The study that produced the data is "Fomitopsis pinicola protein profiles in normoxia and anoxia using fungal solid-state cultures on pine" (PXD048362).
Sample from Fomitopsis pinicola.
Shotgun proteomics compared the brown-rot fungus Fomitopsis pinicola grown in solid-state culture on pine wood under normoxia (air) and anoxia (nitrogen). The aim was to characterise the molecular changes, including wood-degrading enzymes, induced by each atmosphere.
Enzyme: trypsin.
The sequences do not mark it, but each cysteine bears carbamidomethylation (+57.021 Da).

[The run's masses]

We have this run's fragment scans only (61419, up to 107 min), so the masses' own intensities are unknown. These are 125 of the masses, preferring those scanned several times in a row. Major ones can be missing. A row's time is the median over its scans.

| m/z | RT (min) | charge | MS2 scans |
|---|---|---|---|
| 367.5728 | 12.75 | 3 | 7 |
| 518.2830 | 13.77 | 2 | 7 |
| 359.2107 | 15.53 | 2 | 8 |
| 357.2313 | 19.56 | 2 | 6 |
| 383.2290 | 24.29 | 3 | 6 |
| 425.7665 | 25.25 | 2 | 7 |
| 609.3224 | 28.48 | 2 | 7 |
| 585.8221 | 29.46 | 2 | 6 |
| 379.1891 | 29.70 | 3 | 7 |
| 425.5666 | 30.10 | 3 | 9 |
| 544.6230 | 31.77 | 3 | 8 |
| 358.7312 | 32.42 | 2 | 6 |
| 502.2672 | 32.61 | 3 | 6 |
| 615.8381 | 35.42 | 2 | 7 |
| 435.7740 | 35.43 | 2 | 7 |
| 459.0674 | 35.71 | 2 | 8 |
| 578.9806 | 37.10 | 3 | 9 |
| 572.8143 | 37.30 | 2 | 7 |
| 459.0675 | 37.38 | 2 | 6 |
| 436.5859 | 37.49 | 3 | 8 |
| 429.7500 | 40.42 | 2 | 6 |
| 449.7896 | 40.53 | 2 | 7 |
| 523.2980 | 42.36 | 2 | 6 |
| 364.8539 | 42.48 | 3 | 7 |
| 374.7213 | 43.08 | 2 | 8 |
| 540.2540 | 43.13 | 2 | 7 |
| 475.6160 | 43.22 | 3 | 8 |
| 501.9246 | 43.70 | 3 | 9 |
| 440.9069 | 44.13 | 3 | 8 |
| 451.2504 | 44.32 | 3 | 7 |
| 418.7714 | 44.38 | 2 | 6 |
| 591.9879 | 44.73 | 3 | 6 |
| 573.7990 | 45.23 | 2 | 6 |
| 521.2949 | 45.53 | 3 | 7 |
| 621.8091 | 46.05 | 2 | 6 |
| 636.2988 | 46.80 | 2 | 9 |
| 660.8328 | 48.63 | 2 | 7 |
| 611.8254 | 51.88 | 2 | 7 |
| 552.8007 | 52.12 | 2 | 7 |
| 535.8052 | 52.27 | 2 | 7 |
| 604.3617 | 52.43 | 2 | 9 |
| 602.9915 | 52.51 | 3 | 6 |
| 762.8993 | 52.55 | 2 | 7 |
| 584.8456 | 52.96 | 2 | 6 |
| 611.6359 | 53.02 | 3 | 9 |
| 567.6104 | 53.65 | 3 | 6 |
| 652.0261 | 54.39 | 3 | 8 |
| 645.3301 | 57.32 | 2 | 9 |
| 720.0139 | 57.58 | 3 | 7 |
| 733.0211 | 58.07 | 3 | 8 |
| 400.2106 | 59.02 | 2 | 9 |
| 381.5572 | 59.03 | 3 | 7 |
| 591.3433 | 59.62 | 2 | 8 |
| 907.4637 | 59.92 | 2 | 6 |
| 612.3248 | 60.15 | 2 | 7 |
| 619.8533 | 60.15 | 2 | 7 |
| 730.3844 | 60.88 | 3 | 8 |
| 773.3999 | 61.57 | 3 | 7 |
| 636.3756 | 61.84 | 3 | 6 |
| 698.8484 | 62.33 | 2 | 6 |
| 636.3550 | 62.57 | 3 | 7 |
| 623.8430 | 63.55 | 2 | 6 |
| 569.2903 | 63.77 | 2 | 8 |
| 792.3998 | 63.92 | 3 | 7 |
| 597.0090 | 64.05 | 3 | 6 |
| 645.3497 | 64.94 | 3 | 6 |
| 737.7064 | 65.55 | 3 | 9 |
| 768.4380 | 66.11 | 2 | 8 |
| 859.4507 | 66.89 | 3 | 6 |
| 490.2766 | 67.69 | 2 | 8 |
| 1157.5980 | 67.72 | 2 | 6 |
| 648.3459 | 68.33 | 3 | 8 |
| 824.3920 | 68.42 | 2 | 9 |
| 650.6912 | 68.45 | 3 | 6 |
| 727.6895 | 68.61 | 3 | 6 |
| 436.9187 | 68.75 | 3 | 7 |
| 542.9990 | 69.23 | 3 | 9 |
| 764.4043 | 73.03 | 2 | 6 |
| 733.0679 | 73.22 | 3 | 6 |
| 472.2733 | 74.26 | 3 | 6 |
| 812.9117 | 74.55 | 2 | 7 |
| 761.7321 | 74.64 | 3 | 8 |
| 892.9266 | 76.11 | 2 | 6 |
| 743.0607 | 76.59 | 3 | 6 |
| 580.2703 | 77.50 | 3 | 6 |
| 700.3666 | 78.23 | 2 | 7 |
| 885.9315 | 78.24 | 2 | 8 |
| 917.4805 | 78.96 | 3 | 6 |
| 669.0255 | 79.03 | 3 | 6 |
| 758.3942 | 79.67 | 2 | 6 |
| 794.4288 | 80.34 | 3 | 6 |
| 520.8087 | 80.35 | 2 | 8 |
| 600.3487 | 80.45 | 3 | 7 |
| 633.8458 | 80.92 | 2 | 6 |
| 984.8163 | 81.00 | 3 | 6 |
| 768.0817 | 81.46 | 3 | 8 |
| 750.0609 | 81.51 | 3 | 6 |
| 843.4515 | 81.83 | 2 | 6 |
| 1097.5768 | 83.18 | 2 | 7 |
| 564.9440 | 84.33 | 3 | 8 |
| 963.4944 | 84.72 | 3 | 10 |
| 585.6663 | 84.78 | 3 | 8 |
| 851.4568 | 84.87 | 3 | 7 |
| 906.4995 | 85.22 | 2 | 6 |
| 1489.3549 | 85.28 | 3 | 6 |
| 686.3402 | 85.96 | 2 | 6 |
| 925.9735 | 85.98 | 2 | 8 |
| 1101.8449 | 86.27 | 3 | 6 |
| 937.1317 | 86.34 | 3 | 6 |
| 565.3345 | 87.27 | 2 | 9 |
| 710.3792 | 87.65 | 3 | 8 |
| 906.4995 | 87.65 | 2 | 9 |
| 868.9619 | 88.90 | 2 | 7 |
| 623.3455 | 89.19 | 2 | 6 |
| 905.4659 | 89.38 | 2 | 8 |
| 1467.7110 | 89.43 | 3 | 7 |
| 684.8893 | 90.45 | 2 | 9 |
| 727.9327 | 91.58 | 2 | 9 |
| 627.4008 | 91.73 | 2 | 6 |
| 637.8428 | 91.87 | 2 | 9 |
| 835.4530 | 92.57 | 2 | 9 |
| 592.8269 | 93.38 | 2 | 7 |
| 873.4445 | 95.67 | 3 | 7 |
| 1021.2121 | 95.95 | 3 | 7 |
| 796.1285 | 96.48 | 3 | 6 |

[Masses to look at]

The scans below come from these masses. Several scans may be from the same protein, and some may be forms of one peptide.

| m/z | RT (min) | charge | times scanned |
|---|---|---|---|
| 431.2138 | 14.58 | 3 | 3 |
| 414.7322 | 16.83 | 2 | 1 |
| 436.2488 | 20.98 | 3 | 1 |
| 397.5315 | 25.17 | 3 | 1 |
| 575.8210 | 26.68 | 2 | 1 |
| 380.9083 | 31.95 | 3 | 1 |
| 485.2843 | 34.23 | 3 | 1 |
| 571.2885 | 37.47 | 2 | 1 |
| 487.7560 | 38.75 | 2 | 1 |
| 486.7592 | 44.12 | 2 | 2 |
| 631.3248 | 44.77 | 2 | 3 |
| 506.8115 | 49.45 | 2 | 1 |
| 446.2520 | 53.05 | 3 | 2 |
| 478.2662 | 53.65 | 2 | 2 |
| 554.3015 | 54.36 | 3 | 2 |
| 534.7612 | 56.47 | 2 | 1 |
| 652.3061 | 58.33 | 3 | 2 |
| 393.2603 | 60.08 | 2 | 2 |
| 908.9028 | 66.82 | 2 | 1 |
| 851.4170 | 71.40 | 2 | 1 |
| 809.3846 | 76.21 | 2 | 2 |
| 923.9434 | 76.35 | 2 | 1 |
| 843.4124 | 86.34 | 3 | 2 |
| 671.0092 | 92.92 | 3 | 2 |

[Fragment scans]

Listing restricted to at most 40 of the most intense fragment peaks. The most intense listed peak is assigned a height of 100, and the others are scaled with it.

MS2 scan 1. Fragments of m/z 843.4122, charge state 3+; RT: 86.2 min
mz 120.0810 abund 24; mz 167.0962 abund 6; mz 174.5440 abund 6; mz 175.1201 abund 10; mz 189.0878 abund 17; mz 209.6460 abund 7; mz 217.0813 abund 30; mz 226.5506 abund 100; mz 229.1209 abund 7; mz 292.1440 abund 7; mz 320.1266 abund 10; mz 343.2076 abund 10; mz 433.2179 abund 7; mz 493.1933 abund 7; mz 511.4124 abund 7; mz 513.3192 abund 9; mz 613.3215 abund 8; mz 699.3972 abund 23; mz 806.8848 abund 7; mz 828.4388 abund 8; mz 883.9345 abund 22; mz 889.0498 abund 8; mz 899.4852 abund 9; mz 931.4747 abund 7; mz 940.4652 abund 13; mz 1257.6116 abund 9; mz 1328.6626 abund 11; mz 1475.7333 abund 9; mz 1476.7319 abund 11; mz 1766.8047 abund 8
Potential peptides:
#1 SEFDGILPGHFAETQAEWGLPAR - 99%
What each peak is: b2 = 217.08, imm F = 120.08, y6 = 699.40, y16 2+ = 883.93, a2 = 189.09, y17 2+ = 940.47, y13 13C = 1476.73, y12 = 1328.66, y1 = 175.12, FDG internal = 320.13, y3 = 343.21, y11 = 1257.61, y8 = 899.49, y5 = 513.32, y13 = 1475.73, y7 = 828.44, y14 2+ = 806.88, y17-H2O 2+ = 931.47

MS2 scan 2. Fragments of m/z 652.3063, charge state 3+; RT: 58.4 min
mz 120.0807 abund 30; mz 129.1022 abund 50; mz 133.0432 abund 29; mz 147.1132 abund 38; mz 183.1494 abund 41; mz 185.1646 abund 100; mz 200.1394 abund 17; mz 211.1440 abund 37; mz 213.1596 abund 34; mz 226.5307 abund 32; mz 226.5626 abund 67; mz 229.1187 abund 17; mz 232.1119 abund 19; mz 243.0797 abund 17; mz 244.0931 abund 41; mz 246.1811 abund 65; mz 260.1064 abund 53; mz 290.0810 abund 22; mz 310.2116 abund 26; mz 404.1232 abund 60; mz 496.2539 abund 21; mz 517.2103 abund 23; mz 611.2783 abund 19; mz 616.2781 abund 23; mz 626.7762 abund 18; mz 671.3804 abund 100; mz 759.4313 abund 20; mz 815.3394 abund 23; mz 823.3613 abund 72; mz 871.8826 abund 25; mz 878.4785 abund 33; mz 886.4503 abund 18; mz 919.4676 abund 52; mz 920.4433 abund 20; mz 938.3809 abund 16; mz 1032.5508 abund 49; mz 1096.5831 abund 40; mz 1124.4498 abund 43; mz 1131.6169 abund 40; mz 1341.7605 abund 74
Potential peptides:
#1 LVIDFDKGEDPDDAYSR - 99%
What each peak is: a2 = 185.16, y7 = 823.36, y10 = 1124.45, b2 = 213.16, imm F = 120.08, y15 2+ = 871.88, y14 2+ = 815.34, y4 = 496.25, y5 = 611.28, y11 2+ = 626.78, y8 = 938.38

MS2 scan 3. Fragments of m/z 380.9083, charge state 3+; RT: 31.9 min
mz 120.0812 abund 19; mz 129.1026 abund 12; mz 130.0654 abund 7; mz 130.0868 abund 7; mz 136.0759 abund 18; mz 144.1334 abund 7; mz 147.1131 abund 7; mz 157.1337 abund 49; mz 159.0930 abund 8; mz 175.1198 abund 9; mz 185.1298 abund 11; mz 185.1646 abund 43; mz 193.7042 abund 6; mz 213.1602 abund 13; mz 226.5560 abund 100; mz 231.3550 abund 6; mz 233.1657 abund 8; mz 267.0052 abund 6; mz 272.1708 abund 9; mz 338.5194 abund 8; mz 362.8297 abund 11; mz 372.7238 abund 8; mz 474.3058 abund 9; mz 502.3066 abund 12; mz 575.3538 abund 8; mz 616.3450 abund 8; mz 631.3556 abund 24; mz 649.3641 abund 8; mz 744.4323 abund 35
Potential peptides:
#1 ALLVIEQARK - 99%
What each peak is: a2 = 157.13, y6 = 744.43, y5 = 631.36, y1-H2O = 129.10, y4 = 502.31, b2 = 185.13, y6 2+ = 372.72, y1 = 147.11, y1-NH3 = 130.09

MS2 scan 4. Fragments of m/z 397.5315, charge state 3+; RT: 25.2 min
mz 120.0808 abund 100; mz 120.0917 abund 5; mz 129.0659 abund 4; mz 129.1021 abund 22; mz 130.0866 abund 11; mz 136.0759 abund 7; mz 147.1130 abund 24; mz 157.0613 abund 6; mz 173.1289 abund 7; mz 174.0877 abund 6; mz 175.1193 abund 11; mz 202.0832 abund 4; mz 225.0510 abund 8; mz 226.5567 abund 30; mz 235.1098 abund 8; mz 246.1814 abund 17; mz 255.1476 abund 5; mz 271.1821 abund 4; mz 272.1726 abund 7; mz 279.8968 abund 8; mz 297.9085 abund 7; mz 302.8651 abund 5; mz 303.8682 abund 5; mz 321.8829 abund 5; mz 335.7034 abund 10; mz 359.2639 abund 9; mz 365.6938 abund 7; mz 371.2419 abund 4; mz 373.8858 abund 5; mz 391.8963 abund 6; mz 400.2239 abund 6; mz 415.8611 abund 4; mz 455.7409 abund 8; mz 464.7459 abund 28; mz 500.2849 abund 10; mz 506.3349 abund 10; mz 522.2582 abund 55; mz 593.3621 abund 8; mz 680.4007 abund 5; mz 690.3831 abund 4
Potential peptides:
#1 FDEEERIPR - 99%
What each peak is: imm F = 120.08, y8 2+ = 522.26, y7 2+ = 464.75, y1 = 175.12, y5 2+ = 335.70, y7-H2O 2+ = 455.74, a2 = 235.11, y2 = 272.17, y6 2+ = 400.22, y2-NH3 = 255.15, y4 2+ = 271.18
Apparently also in the isolation window: NSSFIVK [z=2] - y1 = 147.11, b2 = 202.08, y2 = 246.18, y3 = 359.26, y4 = 506.33, y5 = 593.36, y6 = 680.40

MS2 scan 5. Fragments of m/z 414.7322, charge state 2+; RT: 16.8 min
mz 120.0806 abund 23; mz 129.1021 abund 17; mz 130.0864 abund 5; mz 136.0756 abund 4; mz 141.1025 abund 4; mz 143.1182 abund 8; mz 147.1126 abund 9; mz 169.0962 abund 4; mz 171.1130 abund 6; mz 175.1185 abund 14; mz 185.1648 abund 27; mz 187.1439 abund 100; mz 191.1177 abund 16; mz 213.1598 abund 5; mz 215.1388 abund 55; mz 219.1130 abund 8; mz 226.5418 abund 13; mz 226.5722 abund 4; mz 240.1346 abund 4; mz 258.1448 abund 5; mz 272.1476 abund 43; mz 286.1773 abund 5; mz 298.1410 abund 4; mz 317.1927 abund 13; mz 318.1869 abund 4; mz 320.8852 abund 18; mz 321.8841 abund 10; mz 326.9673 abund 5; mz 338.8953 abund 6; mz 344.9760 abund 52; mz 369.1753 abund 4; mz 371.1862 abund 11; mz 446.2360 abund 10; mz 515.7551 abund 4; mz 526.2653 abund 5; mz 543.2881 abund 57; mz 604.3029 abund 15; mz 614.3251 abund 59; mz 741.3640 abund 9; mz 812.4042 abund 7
Potential peptides:
#1 TLAPEAAR - 99%
What each peak is: a2 = 187.14, y6 = 614.33, y5 = 543.29, b2 = 215.14, y5 2+ = 272.15, y1 = 175.12, y3 = 317.19, y4 = 446.24, y5-NH3 = 526.27, b3 = 286.18, AP-CO internal = 141.10, APEA internal = 369.18, APE internal = 298.14, AP internal = 169.10

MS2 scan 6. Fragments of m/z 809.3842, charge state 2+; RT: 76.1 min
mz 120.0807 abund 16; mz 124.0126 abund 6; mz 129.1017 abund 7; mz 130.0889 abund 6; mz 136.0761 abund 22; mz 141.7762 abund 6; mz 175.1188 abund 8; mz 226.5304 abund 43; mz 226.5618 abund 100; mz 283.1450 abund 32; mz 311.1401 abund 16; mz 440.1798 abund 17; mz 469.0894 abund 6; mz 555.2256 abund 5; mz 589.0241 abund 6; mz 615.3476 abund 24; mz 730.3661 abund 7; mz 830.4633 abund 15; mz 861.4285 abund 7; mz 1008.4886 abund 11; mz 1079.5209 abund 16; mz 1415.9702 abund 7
Potential peptides:
#1 FYEVAFMDPASAAAK - 99%
What each peak is: a2 = 283.15, y7 = 615.35, imm Y = 136.08, b3 = 440.18, y11 = 1079.52, imm F = 120.08, b2 = 311.14, y10 = 1008.49, y1-H2O = 129.10, y9 = 861.43, y8 = 730.37

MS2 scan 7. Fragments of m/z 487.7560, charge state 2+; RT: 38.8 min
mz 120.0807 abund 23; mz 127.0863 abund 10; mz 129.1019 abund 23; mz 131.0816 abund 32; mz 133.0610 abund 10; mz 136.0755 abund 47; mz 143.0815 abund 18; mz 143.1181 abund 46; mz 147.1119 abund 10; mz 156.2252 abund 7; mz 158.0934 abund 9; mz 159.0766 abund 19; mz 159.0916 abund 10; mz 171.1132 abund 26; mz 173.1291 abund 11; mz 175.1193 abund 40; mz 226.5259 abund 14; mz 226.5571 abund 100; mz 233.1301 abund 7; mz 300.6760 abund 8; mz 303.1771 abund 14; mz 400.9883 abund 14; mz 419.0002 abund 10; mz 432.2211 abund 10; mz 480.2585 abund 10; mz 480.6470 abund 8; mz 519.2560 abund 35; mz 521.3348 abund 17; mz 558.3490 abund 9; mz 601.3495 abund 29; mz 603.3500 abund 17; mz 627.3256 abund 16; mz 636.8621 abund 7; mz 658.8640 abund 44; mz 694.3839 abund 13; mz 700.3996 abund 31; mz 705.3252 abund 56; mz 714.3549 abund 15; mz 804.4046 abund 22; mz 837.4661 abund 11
Potential peptides:
#1 GLVWSEQR - 99%
What each peak is: y5 = 705.33, a2 = 143.12, y1 = 175.12, y4 = 519.26, b2 = 171.11, y6 = 804.40, y2 = 303.18, imm W = 159.09, y3 = 432.22, y1-NH3 = 158.09

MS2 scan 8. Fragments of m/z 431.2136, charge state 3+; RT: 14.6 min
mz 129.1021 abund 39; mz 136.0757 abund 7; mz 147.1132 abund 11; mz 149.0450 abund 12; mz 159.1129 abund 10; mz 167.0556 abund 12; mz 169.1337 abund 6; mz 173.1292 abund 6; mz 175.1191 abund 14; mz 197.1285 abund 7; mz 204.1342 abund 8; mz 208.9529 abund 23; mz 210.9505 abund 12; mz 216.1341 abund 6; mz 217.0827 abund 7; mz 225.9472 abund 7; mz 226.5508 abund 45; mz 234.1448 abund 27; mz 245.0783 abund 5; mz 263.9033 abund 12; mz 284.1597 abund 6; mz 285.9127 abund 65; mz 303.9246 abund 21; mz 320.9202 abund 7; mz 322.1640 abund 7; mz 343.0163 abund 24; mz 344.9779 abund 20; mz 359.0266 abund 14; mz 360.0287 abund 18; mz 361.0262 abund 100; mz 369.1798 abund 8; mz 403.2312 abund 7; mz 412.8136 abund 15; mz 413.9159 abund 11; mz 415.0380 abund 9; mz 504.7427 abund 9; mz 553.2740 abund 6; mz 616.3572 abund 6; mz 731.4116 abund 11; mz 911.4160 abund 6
Potential peptides:
#1 VSPPSDGPVHDGK - 90%
What each peak is: y1-H2O = 129.10, y1 = 147.11, a2 = 159.11, y10 2+ = 504.74, y11 3+ = 369.18, y2 = 204.13, y11 2+ = 553.27, b3 = 284.16, y9 = 911.42

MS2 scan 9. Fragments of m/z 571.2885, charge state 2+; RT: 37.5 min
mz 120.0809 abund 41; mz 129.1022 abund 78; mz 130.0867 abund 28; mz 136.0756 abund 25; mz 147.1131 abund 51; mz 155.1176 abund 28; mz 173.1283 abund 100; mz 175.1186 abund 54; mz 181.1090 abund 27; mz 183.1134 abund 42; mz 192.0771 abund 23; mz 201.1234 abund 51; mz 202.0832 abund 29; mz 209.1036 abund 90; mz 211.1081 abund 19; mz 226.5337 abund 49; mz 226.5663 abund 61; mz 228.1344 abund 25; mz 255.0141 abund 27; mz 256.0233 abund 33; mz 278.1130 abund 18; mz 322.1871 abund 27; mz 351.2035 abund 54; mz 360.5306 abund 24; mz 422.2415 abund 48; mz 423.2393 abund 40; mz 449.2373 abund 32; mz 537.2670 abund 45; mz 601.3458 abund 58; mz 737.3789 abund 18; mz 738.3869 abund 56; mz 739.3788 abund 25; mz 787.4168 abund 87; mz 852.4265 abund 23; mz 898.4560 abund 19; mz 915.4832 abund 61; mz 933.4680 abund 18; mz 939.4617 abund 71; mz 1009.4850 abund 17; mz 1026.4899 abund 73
Potential peptides:
#1 AHLYAYFEK - 90%
What each peak is: b2 = 209.10, y1-H2O = 129.10, y1 = 147.11, imm F = 120.08, y1-NH3 = 130.09, b3 = 322.19, a2 = 181.11, imm Y = 136.08, y7 = 933.47
Apparently also in the isolation window: LSSNSIDAGFK [z=2] - b2 = 201.12, y3 = 351.20, y4 = 422.24, y5 = 537.27, y7 = 737.38

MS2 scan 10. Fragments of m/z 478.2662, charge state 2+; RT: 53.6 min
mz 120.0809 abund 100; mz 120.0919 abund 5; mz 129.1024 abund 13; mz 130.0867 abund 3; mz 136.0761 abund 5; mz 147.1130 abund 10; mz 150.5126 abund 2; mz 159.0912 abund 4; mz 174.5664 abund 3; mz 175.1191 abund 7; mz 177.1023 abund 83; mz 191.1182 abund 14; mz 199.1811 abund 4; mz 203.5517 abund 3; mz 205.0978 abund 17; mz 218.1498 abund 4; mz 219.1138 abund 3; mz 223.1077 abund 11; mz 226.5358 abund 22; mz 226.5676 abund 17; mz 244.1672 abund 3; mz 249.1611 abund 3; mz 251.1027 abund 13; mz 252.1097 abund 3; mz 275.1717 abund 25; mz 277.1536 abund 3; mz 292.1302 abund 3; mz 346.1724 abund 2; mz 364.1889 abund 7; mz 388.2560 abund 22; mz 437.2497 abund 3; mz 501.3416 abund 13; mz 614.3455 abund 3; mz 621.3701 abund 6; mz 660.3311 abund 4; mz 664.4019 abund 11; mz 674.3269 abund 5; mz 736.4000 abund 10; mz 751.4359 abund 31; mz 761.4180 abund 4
Potential peptides:
#1 GFSYIIGAK - 99%
What each peak is: imm F = 120.08, a2 = 177.10, y7 = 751.44, y3 = 275.17, y4 = 388.26, b2 = 205.10, y5 = 501.34, SY internal = 251.10, y1-H2O = 129.10, y6 = 664.40, SY-CO internal = 223.11, y1 = 147.11, SYI internal = 364.19, imm Y = 136.08, y2 = 218.15, y1-NH3 = 130.09, b3 = 292.13, YI internal = 277.15, YI-CO internal = 249.16

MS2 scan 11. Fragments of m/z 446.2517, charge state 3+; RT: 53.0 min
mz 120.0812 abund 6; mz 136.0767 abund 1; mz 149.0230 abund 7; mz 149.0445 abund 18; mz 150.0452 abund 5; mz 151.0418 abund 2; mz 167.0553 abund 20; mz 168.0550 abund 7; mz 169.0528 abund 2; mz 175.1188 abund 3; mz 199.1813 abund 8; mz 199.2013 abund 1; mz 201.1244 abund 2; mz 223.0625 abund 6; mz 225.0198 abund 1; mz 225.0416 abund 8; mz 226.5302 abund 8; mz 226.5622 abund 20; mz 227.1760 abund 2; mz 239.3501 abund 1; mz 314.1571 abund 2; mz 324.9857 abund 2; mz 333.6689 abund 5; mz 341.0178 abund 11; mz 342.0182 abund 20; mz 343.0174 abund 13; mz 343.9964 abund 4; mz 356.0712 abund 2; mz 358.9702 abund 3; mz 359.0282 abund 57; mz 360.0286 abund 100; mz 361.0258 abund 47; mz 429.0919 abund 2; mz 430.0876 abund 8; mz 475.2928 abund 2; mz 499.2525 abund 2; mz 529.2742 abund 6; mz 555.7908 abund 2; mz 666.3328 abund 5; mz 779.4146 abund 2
Potential peptides:
#1 LILSMIHGPAER - 90%
What each peak is: a2 = 199.18, y5 = 529.27, y6 = 666.33, y6 2+ = 333.67, y1 = 175.12, y7 = 779.41, b2 = 227.18, y9 2+ = 499.25, y10 2+ = 555.79

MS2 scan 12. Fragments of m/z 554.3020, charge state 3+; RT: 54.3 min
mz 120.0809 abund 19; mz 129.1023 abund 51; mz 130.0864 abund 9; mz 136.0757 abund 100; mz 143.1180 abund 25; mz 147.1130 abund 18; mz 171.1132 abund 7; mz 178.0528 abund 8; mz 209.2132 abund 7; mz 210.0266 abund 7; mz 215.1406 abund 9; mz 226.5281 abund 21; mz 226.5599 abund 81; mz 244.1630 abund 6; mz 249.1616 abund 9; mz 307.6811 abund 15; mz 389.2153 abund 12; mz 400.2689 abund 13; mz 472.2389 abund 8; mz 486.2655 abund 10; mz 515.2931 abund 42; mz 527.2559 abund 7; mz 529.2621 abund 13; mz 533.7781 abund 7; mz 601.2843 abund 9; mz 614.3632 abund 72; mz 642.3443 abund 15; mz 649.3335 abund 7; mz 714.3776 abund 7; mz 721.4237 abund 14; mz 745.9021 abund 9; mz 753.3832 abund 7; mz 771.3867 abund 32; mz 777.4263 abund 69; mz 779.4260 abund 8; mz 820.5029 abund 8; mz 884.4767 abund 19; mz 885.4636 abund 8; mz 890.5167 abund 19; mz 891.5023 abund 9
Potential peptides:
#1 GLKDDLELYVDRPK - 99%
What each peak is: imm Y = 136.08, y5 = 614.36, y6 = 777.43, y1-H2O = 129.10, y4 = 515.29, b7 = 771.39, a2 = 143.12, y7 = 890.52, b8 = 884.48, y1 = 147.11, b6 = 642.34, y5 2+ = 307.68, y3 = 400.27, b5 = 529.26, y6 2+ = 389.22, y1-NH3 = 130.09, y12 2+ = 745.90, LKDD internal = 472.24, b7-H2O = 753.38, b2 = 171.11, y2 = 244.16

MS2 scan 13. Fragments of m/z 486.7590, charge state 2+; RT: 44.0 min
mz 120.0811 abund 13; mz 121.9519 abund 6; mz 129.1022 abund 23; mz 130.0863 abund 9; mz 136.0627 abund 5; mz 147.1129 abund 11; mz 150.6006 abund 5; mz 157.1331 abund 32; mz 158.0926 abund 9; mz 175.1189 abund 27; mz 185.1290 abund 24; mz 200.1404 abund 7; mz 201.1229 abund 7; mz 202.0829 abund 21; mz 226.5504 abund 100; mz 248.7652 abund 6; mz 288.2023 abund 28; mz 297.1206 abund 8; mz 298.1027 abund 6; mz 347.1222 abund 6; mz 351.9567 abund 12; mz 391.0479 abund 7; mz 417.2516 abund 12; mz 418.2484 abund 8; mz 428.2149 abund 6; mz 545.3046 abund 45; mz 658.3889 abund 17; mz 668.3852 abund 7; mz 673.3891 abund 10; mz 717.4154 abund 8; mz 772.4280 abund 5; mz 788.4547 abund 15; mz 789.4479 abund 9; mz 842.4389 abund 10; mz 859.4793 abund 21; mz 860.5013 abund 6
Potential peptides:
#1 (ac)-ASNIQEIR - 99%
What each peak is: y4 = 545.30, y2 = 288.20, y1 = 175.12, y5 = 658.39, y3 = 417.25, y7-NH3 = 842.44, y1-NH3 = 158.09, b3-H2O = 297.12, b4 = 428.21, b3-NH3 = 298.10, y6 = 772.43

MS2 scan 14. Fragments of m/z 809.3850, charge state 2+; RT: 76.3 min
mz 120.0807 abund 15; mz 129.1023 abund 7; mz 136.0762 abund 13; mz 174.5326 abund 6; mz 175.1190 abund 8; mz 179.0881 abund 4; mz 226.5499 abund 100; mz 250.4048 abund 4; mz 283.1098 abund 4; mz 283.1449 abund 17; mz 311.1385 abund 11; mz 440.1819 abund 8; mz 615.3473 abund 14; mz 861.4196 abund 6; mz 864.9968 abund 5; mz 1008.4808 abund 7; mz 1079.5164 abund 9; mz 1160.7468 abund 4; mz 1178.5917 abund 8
Same precursor as scan 6 and at about the same time. Shared peaks include that scan's b2, b3, y7, y9, y10 and y11.
Potential peptides:
#1 FYEVAFMDPASAAAK - 90%
What each peak is: a2 = 283.14, imm F = 120.08, y7 = 615.35, imm Y = 136.08, b2 = 311.14, y11 = 1079.52, y12 = 1178.59, b3 = 440.18, y1-H2O = 129.10, y10 = 1008.48, y9 = 861.42

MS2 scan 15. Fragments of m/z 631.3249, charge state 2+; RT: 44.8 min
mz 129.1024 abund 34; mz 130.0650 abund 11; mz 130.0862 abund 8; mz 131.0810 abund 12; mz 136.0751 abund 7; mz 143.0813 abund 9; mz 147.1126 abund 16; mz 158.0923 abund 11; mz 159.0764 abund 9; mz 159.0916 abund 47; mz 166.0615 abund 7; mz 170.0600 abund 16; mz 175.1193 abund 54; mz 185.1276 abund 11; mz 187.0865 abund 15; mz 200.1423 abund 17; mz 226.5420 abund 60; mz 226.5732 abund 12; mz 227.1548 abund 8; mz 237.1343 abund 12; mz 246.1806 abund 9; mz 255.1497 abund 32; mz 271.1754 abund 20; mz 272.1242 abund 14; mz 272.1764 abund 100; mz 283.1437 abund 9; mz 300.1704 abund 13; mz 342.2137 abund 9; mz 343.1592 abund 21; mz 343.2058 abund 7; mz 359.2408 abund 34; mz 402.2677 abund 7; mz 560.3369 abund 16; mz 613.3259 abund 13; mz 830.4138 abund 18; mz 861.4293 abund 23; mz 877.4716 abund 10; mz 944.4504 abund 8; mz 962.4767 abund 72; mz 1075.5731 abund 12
Potential peptides:
#1 WITGEDGTGVVK - 99%
What each peak is: a2 = 272.18, y10 = 962.48, imm W = 159.09, y1-H2O = 129.10, y9 = 861.43, y1 = 147.11, y6 = 560.34, b2 = 300.17, TG-CO internal = 131.08, TG internal = 159.08, y2 = 246.18, y1-NH3 = 130.09, y4 = 402.27

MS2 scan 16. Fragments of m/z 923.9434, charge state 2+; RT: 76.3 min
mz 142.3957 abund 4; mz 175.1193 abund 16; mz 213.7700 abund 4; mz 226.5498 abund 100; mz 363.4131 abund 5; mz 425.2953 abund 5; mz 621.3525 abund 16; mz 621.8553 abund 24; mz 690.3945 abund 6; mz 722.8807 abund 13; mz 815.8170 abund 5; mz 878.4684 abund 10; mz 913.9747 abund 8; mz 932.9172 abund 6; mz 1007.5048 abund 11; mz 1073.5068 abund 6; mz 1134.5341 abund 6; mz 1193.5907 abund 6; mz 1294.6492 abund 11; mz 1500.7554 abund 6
Potential peptides:
#1 GYGFQTWETSPAYAIR - 90%
What each peak is: y1 = 175.12, y9 = 1007.50, y11 = 1294.65, y8 = 878.47, y6 = 690.39, y10 = 1193.59

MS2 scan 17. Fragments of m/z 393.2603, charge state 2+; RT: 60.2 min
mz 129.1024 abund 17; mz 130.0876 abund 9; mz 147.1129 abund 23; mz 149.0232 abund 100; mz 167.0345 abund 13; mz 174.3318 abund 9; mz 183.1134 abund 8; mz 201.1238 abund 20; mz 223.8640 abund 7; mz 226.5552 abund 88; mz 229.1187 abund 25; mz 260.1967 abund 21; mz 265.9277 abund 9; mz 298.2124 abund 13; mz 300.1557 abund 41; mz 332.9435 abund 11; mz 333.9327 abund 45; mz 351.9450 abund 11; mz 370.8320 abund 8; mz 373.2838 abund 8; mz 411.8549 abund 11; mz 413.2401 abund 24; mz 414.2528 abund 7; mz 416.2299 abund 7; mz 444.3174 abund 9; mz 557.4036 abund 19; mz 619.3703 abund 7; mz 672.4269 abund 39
Potential peptides:
#1 IDLALIK - 99%
What each peak is: DLA internal = 300.16, y6 = 672.43, b2 = 229.12, b4 = 413.24, y1 = 147.11, y2 = 260.20, a2 = 201.12, y5 = 557.40, y1-H2O = 129.10, LAL internal = 298.21, y4 = 444.32, y1-NH3 = 130.09, y3 = 373.28

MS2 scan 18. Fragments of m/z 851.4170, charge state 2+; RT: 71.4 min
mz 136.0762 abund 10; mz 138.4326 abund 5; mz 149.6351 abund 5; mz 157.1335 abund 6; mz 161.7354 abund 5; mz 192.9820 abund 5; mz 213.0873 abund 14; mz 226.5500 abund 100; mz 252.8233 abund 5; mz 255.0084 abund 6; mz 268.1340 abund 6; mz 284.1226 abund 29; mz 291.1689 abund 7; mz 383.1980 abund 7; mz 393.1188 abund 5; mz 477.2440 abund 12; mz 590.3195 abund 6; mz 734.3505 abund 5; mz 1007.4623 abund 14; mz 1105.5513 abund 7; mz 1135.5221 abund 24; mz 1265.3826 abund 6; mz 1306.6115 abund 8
Potential peptides:
#1 ALPDAVGAGCEALWGSK - 90%
What each peak is: PDA internal = 284.12, y11 = 1135.52, y9 = 1007.46, y4 = 477.24, y3 = 291.17, y5 = 590.32, a2 = 157.13

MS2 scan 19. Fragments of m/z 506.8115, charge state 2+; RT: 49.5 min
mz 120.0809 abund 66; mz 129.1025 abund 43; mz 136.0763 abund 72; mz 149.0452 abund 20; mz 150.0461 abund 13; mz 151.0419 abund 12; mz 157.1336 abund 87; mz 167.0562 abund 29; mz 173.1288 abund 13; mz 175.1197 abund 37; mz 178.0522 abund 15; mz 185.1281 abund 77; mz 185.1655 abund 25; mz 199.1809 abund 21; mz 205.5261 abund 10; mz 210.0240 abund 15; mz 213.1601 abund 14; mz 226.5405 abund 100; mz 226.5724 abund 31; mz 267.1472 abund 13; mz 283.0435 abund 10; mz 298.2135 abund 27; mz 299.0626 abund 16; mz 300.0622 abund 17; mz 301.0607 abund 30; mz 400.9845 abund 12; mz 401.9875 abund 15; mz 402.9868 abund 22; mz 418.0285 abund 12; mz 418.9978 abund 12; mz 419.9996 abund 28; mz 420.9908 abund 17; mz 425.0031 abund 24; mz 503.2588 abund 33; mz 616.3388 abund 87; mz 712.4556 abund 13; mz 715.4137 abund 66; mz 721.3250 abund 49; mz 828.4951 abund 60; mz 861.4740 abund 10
Compared with scan 3, this peptide measures about 128.09 Da lighter. Recurring here: that scan's b2. Shifted by that mass: that scan's y5 to 503.26 (y4 here), y6 to 616.34 (y5 here).
Potential peptides:
#1 ALLVIEQAR - 99%
What each peak is: y5 = 616.34, a2 = 157.13, b2 = 185.13, y6 = 715.41, y7 = 828.50, y1 = 175.12, y4 = 503.26, b3 = 298.21

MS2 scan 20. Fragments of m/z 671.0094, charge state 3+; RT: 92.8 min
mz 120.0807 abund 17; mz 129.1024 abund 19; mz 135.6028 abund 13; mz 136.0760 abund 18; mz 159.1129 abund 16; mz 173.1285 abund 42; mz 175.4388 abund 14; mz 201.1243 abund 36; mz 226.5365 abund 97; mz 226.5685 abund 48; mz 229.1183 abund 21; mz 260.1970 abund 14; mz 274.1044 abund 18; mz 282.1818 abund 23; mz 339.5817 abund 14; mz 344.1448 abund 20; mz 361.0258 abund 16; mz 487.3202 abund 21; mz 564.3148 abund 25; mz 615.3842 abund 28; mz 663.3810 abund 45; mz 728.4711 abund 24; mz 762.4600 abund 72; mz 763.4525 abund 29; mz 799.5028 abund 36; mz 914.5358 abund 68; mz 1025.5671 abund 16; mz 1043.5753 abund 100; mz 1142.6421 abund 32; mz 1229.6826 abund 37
Potential peptides:
#1 ASDLEAYGSNQIVVFLER - 60%
What each peak is: y6 = 762.46, y5 = 663.38, y4 = 564.31, imm Y = 136.08, b3 = 274.10, imm F = 120.08
Apparently also in the isolation window: LSVEDALQQVLK [z=2] - b2 = 201.12, y2 = 260.20, y4 = 487.32, y5 = 615.38, y6 = 728.47, y7 = 799.50, y8 = 914.54, y9 = 1043.58, y10 = 1142.64

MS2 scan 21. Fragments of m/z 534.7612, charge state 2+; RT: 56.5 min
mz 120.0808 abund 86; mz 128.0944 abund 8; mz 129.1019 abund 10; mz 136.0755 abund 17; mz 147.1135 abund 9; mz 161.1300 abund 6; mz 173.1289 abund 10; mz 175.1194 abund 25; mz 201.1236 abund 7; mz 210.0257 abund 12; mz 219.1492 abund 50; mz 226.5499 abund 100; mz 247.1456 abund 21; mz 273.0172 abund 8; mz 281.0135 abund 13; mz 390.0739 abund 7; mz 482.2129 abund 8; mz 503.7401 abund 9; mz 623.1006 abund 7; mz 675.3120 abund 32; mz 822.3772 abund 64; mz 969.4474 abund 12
Potential peptides:
#1 VFFSSYYR - 85%
What each peak is: imm F = 120.08, y6 = 822.38, a2 = 219.15, y5 = 675.31, y1 = 175.12, b2 = 247.15, imm Y = 136.08, y7 = 969.45

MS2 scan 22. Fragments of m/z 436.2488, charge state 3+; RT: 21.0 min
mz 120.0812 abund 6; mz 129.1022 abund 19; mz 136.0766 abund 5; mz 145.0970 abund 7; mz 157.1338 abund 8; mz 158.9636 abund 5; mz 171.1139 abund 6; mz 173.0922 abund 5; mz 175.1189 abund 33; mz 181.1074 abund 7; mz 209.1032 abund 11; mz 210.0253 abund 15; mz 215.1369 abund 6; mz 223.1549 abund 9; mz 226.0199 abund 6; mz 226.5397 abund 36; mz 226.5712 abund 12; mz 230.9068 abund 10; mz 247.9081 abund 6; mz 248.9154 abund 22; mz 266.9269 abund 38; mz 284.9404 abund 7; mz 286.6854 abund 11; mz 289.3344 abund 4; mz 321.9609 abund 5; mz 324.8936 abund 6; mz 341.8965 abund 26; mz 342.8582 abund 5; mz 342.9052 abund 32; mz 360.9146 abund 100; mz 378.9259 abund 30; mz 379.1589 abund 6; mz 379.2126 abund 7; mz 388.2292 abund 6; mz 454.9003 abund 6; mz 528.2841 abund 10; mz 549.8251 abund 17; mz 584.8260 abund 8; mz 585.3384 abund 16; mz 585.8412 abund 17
Potential peptides:
#1 HAGILQDQLRR - 98%
What each peak is: y1 = 175.12, y9 2+ = 549.83, y10 2+ 13C = 585.84, y10 2+ = 585.34, y4 2+ = 286.69, b2 = 209.10, a2 = 181.11, b4 = 379.21

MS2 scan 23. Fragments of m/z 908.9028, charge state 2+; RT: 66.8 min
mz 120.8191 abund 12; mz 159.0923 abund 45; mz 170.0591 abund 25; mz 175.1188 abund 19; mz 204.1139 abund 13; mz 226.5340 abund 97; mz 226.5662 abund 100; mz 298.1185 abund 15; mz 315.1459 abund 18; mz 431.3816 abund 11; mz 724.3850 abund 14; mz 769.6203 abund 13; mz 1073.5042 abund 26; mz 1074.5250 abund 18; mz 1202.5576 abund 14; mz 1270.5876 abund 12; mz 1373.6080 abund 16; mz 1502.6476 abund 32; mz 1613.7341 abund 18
Potential peptides:
#1 WQEGNEYGEYCLLR - 90%
What each peak is: imm W = 159.09, y12 = 1502.65, y8 = 1073.50, y1 = 175.12, b2 = 315.15, y11 = 1373.61, b2-NH3 = 298.12, y5 = 724.39, y9 = 1202.56

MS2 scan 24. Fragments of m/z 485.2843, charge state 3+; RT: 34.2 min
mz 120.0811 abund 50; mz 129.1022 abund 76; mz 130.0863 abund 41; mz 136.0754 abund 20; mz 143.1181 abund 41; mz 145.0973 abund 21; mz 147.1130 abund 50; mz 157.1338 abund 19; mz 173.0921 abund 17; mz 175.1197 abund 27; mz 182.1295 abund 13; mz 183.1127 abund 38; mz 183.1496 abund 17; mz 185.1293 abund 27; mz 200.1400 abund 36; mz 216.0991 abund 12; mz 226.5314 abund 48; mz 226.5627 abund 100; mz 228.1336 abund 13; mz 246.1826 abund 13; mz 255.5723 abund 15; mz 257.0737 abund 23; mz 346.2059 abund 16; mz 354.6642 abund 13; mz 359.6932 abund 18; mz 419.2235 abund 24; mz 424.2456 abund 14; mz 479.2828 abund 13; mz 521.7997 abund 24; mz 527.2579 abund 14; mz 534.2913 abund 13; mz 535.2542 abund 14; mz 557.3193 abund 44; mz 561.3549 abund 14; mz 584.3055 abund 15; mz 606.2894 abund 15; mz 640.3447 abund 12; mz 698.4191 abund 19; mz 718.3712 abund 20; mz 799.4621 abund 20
Potential peptides:
#1 QVIAGSVTHTLTVK - 99%
What each peak is: y1-H2O = 129.10, y1 = 147.11, y11 2+ = 557.32, y1-NH3 = 130.09, a2 = 200.14, y10 2+ = 521.80, y7 = 799.46, y6 = 698.42, y5 = 561.35, b2 = 228.13, y2 = 246.18, precursor-H2O 3+ = 479.28, AGS internal = 216.10

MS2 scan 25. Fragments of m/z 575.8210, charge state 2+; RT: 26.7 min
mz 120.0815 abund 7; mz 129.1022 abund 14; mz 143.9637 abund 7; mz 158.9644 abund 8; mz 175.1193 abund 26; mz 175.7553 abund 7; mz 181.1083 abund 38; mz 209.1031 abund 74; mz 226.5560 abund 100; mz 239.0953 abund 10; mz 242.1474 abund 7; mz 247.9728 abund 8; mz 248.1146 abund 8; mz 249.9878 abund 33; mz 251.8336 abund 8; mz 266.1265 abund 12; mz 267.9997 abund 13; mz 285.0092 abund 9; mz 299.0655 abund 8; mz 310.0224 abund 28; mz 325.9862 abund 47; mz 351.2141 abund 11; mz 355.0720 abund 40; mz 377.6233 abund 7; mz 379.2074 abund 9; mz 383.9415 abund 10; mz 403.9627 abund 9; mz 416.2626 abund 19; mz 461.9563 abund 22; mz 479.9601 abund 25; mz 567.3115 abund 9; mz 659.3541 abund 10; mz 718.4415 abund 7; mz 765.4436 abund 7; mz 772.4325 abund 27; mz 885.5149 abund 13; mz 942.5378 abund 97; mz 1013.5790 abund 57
Compared with scan 22, this peptide measures about 156.10 Da lighter. The peaks in common include that scan's b2, b4 and y1.
Potential peptides:
#1 HAGILQDQLR - 99%
What each peak is: y8 = 942.54, b2 = 209.10, y9 = 1013.58, a2 = 181.11, y6 = 772.43, y1 = 175.12, y3 = 416.26, y7 = 885.51, b3 = 266.13, a4 = 351.21, y5 = 659.35, b4 = 379.21, precursor-NH3 2+ = 567.31, b3-H2O = 248.11

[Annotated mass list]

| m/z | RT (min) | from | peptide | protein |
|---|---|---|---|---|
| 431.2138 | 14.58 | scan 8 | VSPPSDGPVHDGK | Peptidase M1 leukotriene A4 hydrolase/aminopeptidase C-terminal domain-containing protein (S8FMY8) |
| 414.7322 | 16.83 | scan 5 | TLAPEAAR | Peptidase M1 leukotriene A4 hydrolase/aminopeptidase C-terminal domain-containing protein (S8FMY8) |
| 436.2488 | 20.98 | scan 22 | HAGILQDQLRR | Mannosyltransferase (S8EAA4) |
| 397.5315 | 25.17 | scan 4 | FDEEERIPR | Mannosyltransferase (S8EAA4) |
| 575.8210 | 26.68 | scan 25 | HAGILQDQLR | Mannosyltransferase (S8EAA4) |
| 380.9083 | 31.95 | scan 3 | ALLVIEQARK | Uncharacterized protein (S8E5Y8) |
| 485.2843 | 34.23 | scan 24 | QVIAGSVTHTLTVK | Peptidase M1 leukotriene A4 hydrolase/aminopeptidase C-terminal domain-containing protein (S8FMY8) |
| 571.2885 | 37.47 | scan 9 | AHLYAYFEK | Peptidase M1 leukotriene A4 hydrolase/aminopeptidase C-terminal domain-containing protein (S8FMY8) |
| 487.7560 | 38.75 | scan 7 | GLVWSEQR | Uncharacterized protein (S8E5Y8) |
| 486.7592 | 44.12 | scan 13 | (ac)-ASNIQEIR | Mannosyltransferase (S8EAA4) |
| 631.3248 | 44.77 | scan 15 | WITGEDGTGVVK | Peptidase M1 leukotriene A4 hydrolase/aminopeptidase C-terminal domain-containing protein (S8FMY8) |
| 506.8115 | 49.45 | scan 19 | ALLVIEQAR | Uncharacterized protein (S8E5Y8) |
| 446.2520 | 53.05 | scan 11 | LILSMIHGPAER | Peptidase M1 leukotriene A4 hydrolase/aminopeptidase C-terminal domain-containing protein (S8FMY8) |
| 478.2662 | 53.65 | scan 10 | GFSYIIGAK | Peptidase M1 leukotriene A4 hydrolase/aminopeptidase C-terminal domain-containing protein (S8FMY8) |
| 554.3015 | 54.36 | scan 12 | GLKDDLELYVDRPK | Peptidase M1 leukotriene A4 hydrolase/aminopeptidase C-terminal domain-containing protein (S8FMY8) |
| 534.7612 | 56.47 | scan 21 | VFFSSYYR | Uncharacterized protein (S8E5Y8) |
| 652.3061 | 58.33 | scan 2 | LVIDFDKGEDPDDAYSR | Peptidase M1 leukotriene A4 hydrolase/aminopeptidase C-terminal domain-containing protein (S8FMY8) |
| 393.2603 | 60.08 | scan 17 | IDLALIK | Mannosyltransferase (S8EAA4) |
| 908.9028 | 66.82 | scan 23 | WQEGNEYGEYCLLR | Mannosyltransferase (S8EAA4) |
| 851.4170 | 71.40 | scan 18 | ALPDAVGAGCEALWGSK | Uncharacterized protein (S8E5Y8) |
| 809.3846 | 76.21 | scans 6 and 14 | FYEVAFMDPASAAAK | Peptidase M1 leukotriene A4 hydrolase/aminopeptidase C-terminal domain-containing protein (S8FMY8) |
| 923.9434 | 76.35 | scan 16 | GYGFQTWETSPAYAIR | Mannosyltransferase (S8EAA4) |
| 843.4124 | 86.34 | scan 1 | SEFDGILPGHFAETQAEWGLPAR | Mannosyltransferase (S8EAA4) |
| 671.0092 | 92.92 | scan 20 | ASDLEAYGSNQIVVFLER (uncertain) | Peptidase M1 leukotriene A4 hydrolase/aminopeptidase C-terminal domain-containing protein (S8FMY8), if the peptide is right |

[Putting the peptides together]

- Scans 1, 4, 13, 16, 17, 22, 23 and 25: 8 peptides of Mannosyltransferase (FOMPIDRAFT_143114, S8EAA4, Fomitopsis schrenkii). These scans cover residues 2-9, 29-39, 88-103, 499-514, 546-568 and 652-665 of its 683 residues.
- Scans 2, 5, 6, 8, 9, 10, 11, 12, 14, 15 and 24: 10 peptides of Peptidase M1 leukotriene A4 hydrolase/aminopeptidase C-terminal domain-containing protein (FOMPIDRAFT_1163900, S8FMY8, Fomitopsis schrenkii). These scans cover residues 32-45, 173-185, 339-373, 377-393, 439-447 and 559-593 of its 640 residues. Scan 20 may belong here too.
- Scans 3, 7, 18, 19 and 21: 5 peptides of Uncharacterized protein (FOMPIDRAFT_1164916, S8E5Y8, Fomitopsis schrenkii). These scans cover residues 282-289, 292-299, 332-341 and 352-368 of its 670 residues.